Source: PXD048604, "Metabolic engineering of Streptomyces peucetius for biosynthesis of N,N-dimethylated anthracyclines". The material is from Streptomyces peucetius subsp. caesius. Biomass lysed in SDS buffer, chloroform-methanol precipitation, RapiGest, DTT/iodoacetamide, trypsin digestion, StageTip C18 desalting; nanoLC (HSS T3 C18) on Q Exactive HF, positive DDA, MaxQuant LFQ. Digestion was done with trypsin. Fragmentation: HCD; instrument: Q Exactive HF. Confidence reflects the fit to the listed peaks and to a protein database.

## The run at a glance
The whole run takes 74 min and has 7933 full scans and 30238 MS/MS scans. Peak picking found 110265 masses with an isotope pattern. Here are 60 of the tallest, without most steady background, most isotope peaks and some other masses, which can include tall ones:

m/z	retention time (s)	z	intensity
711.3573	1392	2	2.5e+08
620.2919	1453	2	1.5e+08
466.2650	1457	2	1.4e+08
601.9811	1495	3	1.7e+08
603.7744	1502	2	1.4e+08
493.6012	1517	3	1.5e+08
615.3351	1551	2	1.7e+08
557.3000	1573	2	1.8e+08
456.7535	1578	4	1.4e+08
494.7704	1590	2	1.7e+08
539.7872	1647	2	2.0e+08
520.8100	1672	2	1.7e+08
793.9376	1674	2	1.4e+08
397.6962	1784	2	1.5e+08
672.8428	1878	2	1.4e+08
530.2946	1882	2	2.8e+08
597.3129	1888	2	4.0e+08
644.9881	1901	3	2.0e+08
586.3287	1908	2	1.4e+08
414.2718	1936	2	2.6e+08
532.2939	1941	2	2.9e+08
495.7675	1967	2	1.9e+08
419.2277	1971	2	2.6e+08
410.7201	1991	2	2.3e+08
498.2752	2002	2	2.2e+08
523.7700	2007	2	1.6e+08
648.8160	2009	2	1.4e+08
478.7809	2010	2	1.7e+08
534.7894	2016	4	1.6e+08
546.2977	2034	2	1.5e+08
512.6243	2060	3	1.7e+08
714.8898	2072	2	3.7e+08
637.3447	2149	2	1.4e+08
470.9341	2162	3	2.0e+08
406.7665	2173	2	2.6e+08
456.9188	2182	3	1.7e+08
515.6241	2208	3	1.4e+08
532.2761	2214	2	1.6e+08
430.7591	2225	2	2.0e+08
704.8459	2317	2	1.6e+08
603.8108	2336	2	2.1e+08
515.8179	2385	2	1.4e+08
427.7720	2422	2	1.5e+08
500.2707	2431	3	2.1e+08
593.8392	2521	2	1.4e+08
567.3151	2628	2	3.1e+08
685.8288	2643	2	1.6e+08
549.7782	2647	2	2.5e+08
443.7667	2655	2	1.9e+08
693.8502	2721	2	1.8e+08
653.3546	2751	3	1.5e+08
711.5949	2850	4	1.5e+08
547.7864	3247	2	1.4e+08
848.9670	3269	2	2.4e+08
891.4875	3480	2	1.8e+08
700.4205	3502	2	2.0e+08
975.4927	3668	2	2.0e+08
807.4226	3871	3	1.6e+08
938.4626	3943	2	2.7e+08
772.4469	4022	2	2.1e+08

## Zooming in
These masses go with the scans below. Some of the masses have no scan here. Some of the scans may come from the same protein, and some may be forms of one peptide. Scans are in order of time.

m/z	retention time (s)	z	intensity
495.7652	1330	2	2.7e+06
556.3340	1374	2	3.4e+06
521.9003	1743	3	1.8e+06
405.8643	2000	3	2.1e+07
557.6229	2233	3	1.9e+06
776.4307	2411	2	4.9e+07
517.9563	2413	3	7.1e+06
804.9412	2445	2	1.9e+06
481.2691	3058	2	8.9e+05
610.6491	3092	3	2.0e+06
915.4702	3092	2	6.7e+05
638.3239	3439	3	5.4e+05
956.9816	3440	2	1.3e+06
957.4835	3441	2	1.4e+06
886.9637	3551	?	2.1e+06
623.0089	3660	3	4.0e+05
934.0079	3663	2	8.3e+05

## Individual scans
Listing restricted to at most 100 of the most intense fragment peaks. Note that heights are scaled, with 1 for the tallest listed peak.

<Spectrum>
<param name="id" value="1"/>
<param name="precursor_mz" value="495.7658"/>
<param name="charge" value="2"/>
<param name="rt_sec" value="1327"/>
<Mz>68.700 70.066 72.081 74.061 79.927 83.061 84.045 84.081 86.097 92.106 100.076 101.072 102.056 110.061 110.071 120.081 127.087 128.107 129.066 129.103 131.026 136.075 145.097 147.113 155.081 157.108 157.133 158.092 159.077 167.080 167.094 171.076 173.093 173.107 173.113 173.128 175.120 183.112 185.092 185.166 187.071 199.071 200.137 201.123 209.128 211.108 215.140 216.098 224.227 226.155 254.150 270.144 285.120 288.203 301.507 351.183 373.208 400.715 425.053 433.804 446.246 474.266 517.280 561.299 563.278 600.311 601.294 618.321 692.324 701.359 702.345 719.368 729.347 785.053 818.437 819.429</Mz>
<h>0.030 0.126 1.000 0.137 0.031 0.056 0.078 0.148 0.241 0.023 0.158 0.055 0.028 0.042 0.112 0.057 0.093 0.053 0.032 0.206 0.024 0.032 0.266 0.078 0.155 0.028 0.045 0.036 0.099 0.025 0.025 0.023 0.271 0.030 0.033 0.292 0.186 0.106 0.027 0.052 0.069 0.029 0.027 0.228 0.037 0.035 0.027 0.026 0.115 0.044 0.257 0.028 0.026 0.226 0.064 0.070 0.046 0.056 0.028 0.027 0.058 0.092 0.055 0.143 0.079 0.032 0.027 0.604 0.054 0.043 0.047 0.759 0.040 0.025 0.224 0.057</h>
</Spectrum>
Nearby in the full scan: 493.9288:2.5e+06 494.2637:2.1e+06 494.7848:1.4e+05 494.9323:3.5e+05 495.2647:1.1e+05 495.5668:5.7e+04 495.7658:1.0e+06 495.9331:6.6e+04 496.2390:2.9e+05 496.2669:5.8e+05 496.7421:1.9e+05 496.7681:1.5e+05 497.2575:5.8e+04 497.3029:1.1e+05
First choice: ATVTGSGELR (prob. 0.99)
Peak annotations:
175.120	y1
288.203	y2
474.266	y4
561.299	y5
618.321	y6
719.368	y7
818.437	y8
173.093	b2
373.208	b4
157.108	y1-18
158.092	y1-17
600.311	y6-18
601.294	y6-17
701.359	y7-18
702.345	y7-17
351.183	y7-18(2+)
400.715	y8-18(2+)
155.081	b2-18
254.150	b3-18
145.097	a2
159.077	TG internal
173.128	TV-28 internal
183.112	TV-18 internal
187.071	GE internal
201.123	TV internal
72.081	immonium V
74.061	immonium T
84.045	immonium E-18
86.097	immonium L/I
102.056	immonium E

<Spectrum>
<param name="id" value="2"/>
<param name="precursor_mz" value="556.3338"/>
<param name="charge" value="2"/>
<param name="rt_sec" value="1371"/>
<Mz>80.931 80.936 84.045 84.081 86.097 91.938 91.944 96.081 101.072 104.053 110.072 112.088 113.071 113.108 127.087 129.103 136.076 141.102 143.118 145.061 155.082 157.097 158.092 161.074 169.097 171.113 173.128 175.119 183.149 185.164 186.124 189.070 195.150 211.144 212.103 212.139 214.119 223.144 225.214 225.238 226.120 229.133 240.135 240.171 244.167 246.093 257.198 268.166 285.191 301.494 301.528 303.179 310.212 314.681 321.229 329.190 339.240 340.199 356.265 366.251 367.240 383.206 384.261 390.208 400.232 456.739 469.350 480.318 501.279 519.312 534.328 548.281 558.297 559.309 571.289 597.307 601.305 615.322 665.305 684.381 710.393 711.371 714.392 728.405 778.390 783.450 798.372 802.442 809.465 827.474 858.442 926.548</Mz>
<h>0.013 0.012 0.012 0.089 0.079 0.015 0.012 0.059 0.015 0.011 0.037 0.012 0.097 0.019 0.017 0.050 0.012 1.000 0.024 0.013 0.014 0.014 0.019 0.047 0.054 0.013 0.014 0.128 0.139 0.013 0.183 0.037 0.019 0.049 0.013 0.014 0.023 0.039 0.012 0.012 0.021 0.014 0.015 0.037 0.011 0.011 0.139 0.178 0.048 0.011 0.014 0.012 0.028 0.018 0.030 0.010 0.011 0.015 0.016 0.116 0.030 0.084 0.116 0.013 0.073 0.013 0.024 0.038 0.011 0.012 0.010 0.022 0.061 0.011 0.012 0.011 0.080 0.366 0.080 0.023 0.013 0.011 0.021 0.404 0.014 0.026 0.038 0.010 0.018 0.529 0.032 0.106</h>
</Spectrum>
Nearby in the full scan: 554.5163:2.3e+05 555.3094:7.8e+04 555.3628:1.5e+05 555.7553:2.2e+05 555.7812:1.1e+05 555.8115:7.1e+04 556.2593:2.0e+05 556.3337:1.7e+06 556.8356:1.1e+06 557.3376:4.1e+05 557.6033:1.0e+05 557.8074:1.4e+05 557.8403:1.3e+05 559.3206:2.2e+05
First choice: (cam)-KVVLGGTPGAR (prob. 0.70) / K(cam)VVLGGTPGAR (prob. 0.15)
Peak annotations (top candidate):
175.119	y1
303.179	y3
400.232	y4
501.279	y5
558.297	y6
615.322	y7
728.405	y8
827.474	y9
926.548	y10
186.124	b1
285.191	b2
384.261	b3
158.092	y1-17
229.133	y2-17
383.206	y4-17
597.307	y7-18
710.393	y8-18
809.465	y9-18
268.166	b2-17
366.251	b3-18
480.318	b4-17
257.198	a2
356.265	a3
127.087	PG-28 internal
143.118	LG-28 internal
155.082	PG internal
171.113	LG internal
226.120	PGA internal
84.081	immonium K-17
86.097	immonium L/I
112.088	immonium R-17

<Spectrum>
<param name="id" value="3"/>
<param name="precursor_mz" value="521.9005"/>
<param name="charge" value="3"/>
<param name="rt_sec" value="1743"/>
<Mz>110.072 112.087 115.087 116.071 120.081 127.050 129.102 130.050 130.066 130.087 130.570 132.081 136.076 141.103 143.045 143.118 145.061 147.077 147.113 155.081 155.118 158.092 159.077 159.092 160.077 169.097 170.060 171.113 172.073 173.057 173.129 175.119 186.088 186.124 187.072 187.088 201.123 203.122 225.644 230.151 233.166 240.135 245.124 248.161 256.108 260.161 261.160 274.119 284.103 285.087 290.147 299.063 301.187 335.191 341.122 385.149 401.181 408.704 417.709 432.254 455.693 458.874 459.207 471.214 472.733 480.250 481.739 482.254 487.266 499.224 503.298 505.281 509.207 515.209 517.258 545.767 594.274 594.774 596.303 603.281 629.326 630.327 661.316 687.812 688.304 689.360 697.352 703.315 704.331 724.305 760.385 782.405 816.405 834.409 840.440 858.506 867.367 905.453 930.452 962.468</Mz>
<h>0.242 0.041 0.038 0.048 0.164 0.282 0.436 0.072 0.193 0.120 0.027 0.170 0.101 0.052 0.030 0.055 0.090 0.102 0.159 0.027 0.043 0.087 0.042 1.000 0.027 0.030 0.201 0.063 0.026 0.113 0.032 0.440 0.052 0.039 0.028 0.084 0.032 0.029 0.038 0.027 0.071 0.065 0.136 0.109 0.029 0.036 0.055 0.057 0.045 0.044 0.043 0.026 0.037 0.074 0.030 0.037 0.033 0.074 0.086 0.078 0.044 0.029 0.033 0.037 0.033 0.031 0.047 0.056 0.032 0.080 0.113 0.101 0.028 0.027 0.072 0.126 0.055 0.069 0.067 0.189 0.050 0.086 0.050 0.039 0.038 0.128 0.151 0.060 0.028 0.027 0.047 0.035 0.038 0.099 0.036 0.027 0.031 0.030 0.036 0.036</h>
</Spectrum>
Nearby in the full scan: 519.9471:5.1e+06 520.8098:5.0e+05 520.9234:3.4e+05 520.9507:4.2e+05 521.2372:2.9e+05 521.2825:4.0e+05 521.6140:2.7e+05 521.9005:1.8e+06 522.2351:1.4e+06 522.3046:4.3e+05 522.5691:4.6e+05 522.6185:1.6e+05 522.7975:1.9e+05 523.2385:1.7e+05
First choice: none found

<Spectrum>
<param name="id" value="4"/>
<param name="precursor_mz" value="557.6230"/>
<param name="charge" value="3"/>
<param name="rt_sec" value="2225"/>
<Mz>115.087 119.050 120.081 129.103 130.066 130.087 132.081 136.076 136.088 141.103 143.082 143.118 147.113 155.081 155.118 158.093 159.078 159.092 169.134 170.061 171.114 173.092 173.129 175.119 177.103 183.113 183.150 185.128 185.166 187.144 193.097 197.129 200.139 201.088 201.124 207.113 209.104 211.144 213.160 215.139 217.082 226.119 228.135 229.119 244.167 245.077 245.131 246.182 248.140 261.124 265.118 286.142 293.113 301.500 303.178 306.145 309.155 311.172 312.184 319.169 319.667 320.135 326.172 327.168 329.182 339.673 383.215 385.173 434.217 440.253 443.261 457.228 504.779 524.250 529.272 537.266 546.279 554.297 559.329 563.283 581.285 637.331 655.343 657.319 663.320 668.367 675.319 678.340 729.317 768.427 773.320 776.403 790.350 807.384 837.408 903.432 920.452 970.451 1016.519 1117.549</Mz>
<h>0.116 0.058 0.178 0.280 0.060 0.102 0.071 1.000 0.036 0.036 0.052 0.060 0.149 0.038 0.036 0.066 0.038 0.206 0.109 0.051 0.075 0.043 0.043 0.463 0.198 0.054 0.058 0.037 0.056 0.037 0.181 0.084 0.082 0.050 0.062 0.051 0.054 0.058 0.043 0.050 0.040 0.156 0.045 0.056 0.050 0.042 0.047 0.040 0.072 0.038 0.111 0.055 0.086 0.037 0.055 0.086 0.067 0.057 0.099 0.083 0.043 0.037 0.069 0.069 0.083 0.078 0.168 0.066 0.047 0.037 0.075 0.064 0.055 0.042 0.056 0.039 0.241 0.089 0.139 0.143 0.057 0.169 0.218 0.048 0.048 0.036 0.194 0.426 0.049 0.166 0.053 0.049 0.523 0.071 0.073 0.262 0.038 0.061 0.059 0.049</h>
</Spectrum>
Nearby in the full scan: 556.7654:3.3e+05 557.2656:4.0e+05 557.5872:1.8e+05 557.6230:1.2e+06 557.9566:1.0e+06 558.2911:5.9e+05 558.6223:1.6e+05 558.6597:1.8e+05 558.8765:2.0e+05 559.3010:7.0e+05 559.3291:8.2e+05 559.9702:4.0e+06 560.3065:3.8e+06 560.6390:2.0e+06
First choice: KAEPQTLIDEYAHR (prob. 0.99)
Peak annotations:
175.119	y1
383.215	y3
546.279	y4
675.319	y5
790.350	y6
903.432	y7
1016.519	y8
200.139	b2
329.182	b3
554.297	b5
655.343	b6
768.427	b7
158.093	y1-17
657.319	y5-18
773.320	y6-17
183.113	b2-17
311.172	b3-18
537.266	b5-17
637.331	b6-18
319.169	b6-18(2+)
173.092	AE-28 internal
187.144	TL-28 internal
197.129	TL-18 internal
201.088	AE internal
201.124	ID-28 internal
209.104	AH internal
215.139	TL internal
217.082	DE-28 internal
226.119	PQ internal
229.119	ID internal
245.077	DE internal
265.118	EY-28 internal
293.113	EY internal
309.155	PQT-18 internal
327.168	PQT internal
440.253	PQTL internal
668.367	PQTLID internal
136.076	immonium Y

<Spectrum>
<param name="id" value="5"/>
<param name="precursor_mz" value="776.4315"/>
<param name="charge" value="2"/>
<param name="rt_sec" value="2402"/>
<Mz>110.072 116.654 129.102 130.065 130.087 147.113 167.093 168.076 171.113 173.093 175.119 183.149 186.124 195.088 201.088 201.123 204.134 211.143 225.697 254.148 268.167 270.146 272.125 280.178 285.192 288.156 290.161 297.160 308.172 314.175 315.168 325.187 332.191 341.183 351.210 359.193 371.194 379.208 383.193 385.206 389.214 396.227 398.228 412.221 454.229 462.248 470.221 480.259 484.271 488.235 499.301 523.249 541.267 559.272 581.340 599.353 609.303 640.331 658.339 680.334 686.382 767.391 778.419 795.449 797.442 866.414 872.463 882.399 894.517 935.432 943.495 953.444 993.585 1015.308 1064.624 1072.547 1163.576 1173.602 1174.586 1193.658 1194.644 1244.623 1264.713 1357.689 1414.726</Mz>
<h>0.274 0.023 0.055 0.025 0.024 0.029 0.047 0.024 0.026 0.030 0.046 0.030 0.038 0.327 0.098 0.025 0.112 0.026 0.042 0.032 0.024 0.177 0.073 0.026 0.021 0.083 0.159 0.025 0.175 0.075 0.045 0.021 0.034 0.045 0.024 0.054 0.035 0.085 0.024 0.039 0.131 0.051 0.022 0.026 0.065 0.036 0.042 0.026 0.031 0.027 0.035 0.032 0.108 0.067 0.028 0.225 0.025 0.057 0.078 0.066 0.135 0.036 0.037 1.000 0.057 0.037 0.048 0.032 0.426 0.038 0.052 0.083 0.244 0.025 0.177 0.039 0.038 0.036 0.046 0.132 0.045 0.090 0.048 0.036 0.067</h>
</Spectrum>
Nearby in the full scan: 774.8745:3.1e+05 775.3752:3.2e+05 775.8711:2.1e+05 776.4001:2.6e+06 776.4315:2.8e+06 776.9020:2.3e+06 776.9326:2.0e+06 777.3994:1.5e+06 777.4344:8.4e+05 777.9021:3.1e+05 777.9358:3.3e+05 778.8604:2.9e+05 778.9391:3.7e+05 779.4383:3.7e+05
First choice: SSLAEAVVPAQGPVAR (prob. 0.99)
Peak annotations:
175.119	y1
499.301	y5
795.449	y8
398.228	y8(2+)
894.517	y9
993.585	y10
1064.624	y11
1193.658	y12
1264.713	y13
288.156	b3
359.193	b4
488.235	b5
559.272	b6
658.339	b7
778.419	y8-17
270.146	b3-18
341.183	b4-18
470.221	b5-18
541.267	b6-18
640.331	b7-18
171.113	AV internal
173.093	AE-28 internal
201.088	AE internal
201.123	SL internal
254.148	GPV internal
268.167	VPA internal
272.125	AEA internal
325.187	GPVA internal
371.194	AEAV internal
385.206	LAEA internal
396.227	VPAQ internal

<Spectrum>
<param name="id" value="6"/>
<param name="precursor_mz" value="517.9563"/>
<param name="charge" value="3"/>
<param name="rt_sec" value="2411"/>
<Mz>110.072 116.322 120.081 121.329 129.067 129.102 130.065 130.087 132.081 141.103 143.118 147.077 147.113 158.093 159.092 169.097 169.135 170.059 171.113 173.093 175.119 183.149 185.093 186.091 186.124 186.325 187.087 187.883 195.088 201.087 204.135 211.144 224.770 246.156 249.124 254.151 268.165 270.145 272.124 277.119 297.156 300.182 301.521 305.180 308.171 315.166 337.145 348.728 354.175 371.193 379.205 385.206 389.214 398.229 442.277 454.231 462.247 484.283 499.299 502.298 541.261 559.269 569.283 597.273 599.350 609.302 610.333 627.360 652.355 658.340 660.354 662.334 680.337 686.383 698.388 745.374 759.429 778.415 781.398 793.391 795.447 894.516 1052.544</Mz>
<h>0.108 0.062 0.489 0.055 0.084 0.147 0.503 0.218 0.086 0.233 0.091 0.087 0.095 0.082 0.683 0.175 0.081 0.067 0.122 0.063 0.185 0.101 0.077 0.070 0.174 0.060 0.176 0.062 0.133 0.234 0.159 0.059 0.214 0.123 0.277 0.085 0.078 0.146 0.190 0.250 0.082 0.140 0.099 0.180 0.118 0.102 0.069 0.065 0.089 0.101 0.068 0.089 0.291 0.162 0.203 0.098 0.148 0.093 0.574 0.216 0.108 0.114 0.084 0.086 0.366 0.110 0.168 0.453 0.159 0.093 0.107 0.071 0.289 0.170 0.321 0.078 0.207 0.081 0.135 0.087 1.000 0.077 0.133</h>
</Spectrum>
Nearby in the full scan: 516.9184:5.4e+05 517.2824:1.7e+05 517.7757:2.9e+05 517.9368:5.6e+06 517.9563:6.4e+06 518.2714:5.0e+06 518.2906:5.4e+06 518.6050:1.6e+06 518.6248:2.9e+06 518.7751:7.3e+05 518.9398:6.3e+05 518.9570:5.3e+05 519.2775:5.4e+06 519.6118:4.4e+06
The same neutral mass as scan 5, in a different charge state and at about the same time. The peaks in common include that scan's b6, b7, y1, y5, y8, y8(2+) and y9.
First choice: SSLAEAVVPAQGPVAR (prob. 0.99)
Peak annotations:
175.119	y1
246.156	y2
442.277	y4
499.299	y5
627.360	y6
698.388	y7
795.447	y8
398.229	y8(2+)
894.516	y9
559.269	b6
658.340	b7
158.093	y1-17
610.333	y6-17
778.415	y8-17
270.145	b3-18
541.261	b6-18
147.077	a2
254.151	GPV internal
268.165	VPA internal
272.124	AEA internal
297.156	PAQ internal
354.175	PAQG internal
371.193	AEAV internal
385.206	LAEA internal

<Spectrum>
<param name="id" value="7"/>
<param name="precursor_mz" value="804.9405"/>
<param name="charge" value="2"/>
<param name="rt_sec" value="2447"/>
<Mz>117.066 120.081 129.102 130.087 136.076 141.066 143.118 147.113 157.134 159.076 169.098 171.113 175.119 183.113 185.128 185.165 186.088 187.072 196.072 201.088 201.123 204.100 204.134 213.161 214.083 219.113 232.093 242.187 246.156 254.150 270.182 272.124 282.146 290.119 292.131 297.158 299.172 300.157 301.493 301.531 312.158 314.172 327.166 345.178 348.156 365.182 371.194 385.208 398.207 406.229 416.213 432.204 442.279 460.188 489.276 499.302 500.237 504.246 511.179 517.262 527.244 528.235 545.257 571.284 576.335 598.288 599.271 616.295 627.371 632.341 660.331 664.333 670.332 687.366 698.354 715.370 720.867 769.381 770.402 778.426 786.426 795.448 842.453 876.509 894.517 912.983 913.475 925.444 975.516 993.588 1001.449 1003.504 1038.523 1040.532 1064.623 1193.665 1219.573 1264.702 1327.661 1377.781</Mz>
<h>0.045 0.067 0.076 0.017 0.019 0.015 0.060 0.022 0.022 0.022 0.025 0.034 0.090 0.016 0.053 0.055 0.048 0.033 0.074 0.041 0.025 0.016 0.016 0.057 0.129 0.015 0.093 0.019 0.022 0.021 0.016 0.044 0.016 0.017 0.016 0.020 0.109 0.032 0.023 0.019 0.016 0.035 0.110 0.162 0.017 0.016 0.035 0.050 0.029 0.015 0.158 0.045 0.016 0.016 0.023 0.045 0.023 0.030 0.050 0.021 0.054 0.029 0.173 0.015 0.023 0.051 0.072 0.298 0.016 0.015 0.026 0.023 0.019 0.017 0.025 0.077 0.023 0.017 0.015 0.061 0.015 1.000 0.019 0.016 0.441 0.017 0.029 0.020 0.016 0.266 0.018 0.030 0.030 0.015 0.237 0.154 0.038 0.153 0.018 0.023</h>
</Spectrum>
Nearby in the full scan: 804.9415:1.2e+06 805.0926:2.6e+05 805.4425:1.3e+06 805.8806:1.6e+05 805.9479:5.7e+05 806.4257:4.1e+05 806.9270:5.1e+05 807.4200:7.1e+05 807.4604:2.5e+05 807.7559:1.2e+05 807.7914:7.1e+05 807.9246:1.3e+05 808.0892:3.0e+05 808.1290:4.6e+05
Against scan 5, the neutral mass is about 57.02 Da heavier. Shared peaks include that scan's y1, y5, y8, y9, y10, y11, y12 and y13. Shifted by that mass: that scan's b3 to 345.178, b4 to 416.213, b5 to 545.257, b6 to 616.295, b7 to 715.370.
First choice: (cam)-SSLAEAVVPAQGPVAR (prob. 0.70)
Peak annotations:
175.119	y1
246.156	y2
442.279	y4
499.302	y5
795.448	y8
894.517	y9
993.588	y10
1064.623	y11
1193.665	y12
1264.702	y13
1377.781	y14
232.093	b2
345.178	b3
416.213	b4
545.257	b5
616.295	b6
715.370	b7
778.426	y8-17
214.083	b2-18
327.166	b3-18
398.207	b4-18
527.244	b5-18
598.288	b6-18
117.066	a1
204.100	a2
517.262	a5
687.366	a7
143.118	AV-28 internal
157.134	LA-28 internal
169.098	PA internal
171.113	AV internal
183.113	SL-18 internal
185.128	LA internal
186.088	QG internal
201.088	AE internal
201.123	SL internal
254.150	GPV internal
270.182	AVV internal
272.124	AEA internal
282.146	EAV-18 internal
297.158	PAQ internal
300.157	EAV internal
314.172	LAE internal
371.194	AEAV internal
385.208	LAEA internal

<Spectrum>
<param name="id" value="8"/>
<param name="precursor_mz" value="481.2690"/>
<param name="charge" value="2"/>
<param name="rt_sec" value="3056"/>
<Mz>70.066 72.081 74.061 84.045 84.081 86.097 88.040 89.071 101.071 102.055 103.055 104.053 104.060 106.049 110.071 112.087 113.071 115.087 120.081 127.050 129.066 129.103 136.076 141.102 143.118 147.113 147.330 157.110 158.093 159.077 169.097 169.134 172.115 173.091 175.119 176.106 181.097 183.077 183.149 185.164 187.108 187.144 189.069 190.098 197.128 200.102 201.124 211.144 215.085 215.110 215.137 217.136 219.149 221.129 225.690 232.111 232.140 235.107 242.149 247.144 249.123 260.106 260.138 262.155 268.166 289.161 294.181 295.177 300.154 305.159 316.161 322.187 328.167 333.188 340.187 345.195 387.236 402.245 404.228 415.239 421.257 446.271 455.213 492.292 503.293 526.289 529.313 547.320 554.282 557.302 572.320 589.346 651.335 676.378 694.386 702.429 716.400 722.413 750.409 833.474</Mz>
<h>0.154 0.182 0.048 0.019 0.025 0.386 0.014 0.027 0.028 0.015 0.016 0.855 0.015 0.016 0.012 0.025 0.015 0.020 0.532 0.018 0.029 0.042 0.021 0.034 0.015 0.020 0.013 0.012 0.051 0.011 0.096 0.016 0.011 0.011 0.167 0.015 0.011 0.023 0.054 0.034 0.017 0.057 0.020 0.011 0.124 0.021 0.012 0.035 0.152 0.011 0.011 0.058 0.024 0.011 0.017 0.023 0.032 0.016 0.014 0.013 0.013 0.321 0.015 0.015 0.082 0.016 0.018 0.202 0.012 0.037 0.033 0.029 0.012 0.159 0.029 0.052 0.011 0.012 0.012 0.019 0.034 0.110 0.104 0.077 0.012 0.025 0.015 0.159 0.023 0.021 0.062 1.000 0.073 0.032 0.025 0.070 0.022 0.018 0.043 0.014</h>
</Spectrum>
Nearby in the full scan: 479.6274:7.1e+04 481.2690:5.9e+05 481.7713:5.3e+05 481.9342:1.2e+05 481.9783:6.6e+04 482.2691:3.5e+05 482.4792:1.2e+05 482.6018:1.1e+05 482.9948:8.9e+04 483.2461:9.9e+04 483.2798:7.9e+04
First choice: AGMLPAVFR (prob. 0.99)
Peak annotations:
175.119	y1
322.187	y2
421.257	y3
492.292	y4
589.346	y5
295.177	y5(2+)
702.429	y6
833.474	y7
129.066	b2
260.106	b3
157.110	y1-18
158.093	y1-17
305.159	y2-17
404.228	y3-17
572.320	y5-17
101.071	a2
232.111	a3
141.102	PA-28 internal
169.097	PA internal
183.149	LP-28 internal
189.069	GM internal
211.144	LP internal
219.149	VF-28 internal
247.144	VF internal
268.166	PAV internal
70.066	immonium P
72.081	immonium V
86.097	immonium L/I
104.053	immonium M
112.087	immonium R-17
120.081	immonium F

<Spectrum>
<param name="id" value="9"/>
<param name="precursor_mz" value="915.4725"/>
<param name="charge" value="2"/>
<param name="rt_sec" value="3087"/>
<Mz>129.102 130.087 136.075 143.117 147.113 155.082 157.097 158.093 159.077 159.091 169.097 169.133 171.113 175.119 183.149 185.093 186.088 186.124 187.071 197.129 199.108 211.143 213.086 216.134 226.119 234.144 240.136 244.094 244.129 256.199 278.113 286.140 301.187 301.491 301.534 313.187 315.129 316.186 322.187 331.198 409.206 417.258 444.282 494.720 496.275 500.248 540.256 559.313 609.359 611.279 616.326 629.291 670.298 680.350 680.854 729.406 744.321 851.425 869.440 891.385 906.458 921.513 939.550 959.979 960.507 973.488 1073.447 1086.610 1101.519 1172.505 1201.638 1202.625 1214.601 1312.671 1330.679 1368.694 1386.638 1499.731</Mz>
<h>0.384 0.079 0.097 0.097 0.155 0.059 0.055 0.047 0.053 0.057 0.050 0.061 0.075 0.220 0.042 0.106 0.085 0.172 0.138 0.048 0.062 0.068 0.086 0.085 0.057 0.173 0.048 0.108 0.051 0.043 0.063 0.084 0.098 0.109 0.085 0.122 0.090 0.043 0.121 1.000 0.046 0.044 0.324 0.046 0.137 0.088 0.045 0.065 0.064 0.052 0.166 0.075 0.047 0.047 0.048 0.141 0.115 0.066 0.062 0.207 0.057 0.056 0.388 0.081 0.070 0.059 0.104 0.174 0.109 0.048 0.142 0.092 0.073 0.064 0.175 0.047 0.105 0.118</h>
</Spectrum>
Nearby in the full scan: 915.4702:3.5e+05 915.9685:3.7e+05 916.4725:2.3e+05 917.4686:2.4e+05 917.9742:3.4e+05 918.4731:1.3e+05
First choice: GAGEGKEDFPILGDLPSK (prob. 0.99)
Peak annotations:
147.113	y1
234.144	y2
331.198	y3
444.282	y4
559.313	y5
616.326	y6
729.406	y7
939.550	y9
1086.610	y10
1201.638	y11
1330.679	y12
851.425	y16(2+)
186.088	b3
315.129	b4
500.248	b6
629.291	b7
744.321	b8
891.385	b9
494.720	b10(2+)
1101.519	b11
1214.601	b12
1386.638	b14
1499.731	b15
129.102	y1-18
130.087	y1-17
216.134	y2-18
313.187	y3-18
1312.671	y12-18
611.279	b7-18
158.093	a3
906.458	precursor-18(2+)
143.117	LG-28 internal
157.097	PS-28 internal
159.077	GE-28 internal
171.113	LG internal
183.149	PI-28 internal
185.093	PS internal
186.124	GK internal
187.071	GE internal
211.143	PI internal
244.094	GEG internal
286.140	LGD internal
496.275	PILGD internal
609.359	PILGDL internal

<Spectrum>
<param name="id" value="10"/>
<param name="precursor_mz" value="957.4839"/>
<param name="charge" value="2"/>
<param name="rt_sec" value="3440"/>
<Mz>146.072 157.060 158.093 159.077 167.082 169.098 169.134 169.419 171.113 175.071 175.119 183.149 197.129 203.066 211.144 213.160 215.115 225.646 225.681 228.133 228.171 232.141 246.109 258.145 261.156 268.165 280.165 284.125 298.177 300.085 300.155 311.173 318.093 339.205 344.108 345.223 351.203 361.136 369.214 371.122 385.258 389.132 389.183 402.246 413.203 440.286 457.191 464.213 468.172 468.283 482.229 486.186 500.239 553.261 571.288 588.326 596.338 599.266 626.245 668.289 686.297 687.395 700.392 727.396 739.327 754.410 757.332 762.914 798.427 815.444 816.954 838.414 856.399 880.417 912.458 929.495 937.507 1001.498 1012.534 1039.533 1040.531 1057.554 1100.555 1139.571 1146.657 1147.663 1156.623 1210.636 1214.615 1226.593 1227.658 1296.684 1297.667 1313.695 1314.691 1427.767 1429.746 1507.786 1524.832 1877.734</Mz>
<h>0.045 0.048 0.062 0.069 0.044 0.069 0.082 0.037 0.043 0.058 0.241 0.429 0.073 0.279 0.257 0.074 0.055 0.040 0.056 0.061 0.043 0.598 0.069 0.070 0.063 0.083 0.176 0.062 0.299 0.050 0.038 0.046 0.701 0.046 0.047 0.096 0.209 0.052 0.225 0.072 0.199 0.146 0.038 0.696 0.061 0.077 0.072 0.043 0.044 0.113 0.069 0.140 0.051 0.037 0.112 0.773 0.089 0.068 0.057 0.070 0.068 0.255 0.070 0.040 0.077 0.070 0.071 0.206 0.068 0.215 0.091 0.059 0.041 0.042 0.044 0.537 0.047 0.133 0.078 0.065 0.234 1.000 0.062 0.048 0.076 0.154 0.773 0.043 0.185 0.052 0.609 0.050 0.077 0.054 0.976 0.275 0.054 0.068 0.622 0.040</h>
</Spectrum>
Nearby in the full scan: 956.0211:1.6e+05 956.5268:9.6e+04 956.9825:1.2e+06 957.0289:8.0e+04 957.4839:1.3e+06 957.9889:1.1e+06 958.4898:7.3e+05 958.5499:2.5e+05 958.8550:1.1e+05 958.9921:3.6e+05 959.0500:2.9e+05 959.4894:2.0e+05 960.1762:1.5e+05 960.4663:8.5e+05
First choice: SDDAPLSAVQNQVWGLGR picked at isotope +1 (prob. 0.99)
Peak annotations:
175.119	y1
232.141	y2
345.223	y3
402.246	y4
588.326	y5
687.395	y6
815.444	y7
929.495	y8
1057.554	y9
1156.623	y10
1227.658	y11
1314.691	y12
1427.767	y13
1524.832	y14
762.914	y14(2+)
798.427	y15(2+)
203.066	b2
318.093	b3
389.132	b4
486.186	b5
599.266	b6
686.297	b7
757.332	b8
856.399	b9
158.093	y1-17
215.115	y2-17
912.458	y8-17
1040.531	y9-17
1210.636	y11-17
1296.684	y12-18
1297.667	y12-17
1507.786	y14-17
754.410	y14-17(2+)
300.085	b3-18
371.122	b4-18
468.172	b5-18
668.289	b7-18
739.327	b8-18
175.071	a2
361.136	a4
159.077	SA internal
169.098	AP internal
171.113	AV internal
183.149	PL-28 internal
211.144	PL internal
228.133	VQ internal
258.145	SAV internal
280.165	PLS-18 internal
284.125	DAP internal
298.177	PLS internal
369.214	APLS internal
468.283	PLSAV internal
596.338	PLSAVQ internal

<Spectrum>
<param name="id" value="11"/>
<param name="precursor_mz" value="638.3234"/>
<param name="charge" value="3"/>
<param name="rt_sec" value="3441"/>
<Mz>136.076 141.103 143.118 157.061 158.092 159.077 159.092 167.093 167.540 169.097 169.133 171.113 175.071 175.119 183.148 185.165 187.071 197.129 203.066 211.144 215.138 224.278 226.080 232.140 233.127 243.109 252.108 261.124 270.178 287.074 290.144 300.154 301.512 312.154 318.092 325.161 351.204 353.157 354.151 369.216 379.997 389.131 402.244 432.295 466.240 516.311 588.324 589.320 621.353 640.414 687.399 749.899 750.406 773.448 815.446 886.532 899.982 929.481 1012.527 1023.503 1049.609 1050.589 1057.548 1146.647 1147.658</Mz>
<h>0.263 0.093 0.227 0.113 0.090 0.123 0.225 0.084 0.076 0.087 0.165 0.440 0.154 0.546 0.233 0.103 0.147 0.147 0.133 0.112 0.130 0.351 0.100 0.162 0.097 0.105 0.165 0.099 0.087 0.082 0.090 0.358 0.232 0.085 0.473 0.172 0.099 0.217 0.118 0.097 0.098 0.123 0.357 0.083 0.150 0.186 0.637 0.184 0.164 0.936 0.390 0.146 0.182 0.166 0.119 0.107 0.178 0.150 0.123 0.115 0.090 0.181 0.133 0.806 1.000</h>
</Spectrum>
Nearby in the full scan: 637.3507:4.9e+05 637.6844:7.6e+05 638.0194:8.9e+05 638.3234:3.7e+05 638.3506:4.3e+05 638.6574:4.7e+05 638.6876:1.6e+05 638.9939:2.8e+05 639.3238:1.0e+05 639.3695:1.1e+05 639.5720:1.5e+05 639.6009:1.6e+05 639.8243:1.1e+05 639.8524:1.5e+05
First choice: SDDAPLSAVQNQVWGLGR (prob. 0.99)
Peak annotations:
175.119	y1
232.140	y2
402.244	y4
588.324	y5
687.399	y6
815.446	y7
929.481	y8
1057.548	y9
203.066	b2
318.092	b3
389.131	b4
158.092	y1-17
175.071	a2
159.092	immonium W

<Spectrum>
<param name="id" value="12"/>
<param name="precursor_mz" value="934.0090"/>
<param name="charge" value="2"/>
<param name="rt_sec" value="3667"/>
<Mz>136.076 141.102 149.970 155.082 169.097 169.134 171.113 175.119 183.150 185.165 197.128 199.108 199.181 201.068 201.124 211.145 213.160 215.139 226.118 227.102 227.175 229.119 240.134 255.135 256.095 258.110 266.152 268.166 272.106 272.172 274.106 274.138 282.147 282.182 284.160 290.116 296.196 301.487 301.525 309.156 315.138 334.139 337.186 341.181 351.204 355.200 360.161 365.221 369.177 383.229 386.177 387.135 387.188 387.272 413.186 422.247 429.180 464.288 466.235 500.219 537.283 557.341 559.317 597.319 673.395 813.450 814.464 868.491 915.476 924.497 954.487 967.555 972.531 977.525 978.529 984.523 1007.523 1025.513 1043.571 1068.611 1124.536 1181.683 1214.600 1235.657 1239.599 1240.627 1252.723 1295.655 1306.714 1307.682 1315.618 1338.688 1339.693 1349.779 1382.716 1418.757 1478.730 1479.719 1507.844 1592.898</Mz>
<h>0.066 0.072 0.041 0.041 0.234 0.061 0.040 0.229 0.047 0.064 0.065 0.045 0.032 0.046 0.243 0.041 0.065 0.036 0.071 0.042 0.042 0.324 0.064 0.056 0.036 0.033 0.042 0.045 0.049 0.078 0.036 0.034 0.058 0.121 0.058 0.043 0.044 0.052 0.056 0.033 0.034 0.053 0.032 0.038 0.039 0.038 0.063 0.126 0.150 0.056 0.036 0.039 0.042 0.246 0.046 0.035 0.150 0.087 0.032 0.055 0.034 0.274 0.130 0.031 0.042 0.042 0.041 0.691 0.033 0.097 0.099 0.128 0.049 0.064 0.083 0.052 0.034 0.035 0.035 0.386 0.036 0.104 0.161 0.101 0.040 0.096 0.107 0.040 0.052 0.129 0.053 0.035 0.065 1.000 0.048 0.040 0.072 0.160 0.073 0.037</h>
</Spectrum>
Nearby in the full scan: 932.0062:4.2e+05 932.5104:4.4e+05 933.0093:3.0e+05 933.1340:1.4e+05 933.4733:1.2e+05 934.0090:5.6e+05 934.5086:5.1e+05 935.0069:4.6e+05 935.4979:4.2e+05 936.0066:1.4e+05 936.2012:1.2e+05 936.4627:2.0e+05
First choice: DLMSAPAITVPVDATLPR (prob. 0.99)
Peak annotations:
175.119	y1
272.172	y2
557.341	y5
868.491	y8
967.555	y9
1068.611	y10
1181.683	y11
1252.723	y12
1349.779	y13
1507.844	y15
229.119	b2
360.161	b3
429.180	b4-18
500.219	b5-18
201.124	a2
141.102	AP-28 internal
169.097	AP internal
169.134	VP-28 internal
183.150	LP-28 internal
197.128	VP internal
211.145	LP internal
215.139	IT internal
240.134	APA internal
272.106	MSA-18 internal
282.182	PAI internal
290.116	MSA internal
296.196	VPV internal
383.229	PAIT internal
387.188	VDAT internal

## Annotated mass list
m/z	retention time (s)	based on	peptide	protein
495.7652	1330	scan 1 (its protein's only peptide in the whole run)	ATVTGSGELR	Nucleoid-associated protein OGH68_19835 (A0ABY6IL10) (rests on one peptide)
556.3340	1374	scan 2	(cam)-KVVLGGTPGAR (site uncertain)	-
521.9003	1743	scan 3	no label	-
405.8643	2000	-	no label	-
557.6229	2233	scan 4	KAEPQTLIDEYAHR	-
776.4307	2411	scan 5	SSLAEAVVPAQGPVAR	-
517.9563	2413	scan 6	SSLAEAVVPAQGPVAR	-
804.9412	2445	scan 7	(cam)-SSLAEAVVPAQGPVAR (uncertain)	-
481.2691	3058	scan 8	AGMLPAVFR	-
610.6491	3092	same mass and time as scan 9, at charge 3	GAGEGKEDFPILGDLPSK	-
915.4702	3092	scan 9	GAGEGKEDFPILGDLPSK	-
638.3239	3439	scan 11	SDDAPLSAVQNQVWGLGR	-
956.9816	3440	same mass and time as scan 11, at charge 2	SDDAPLSAVQNQVWGLGR	-
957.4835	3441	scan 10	SDDAPLSAVQNQVWGLGR picked at isotope +1	-
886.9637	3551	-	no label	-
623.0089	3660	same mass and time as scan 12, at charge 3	DLMSAPAITVPVDATLPR	-
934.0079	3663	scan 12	DLMSAPAITVPVDATLPR	-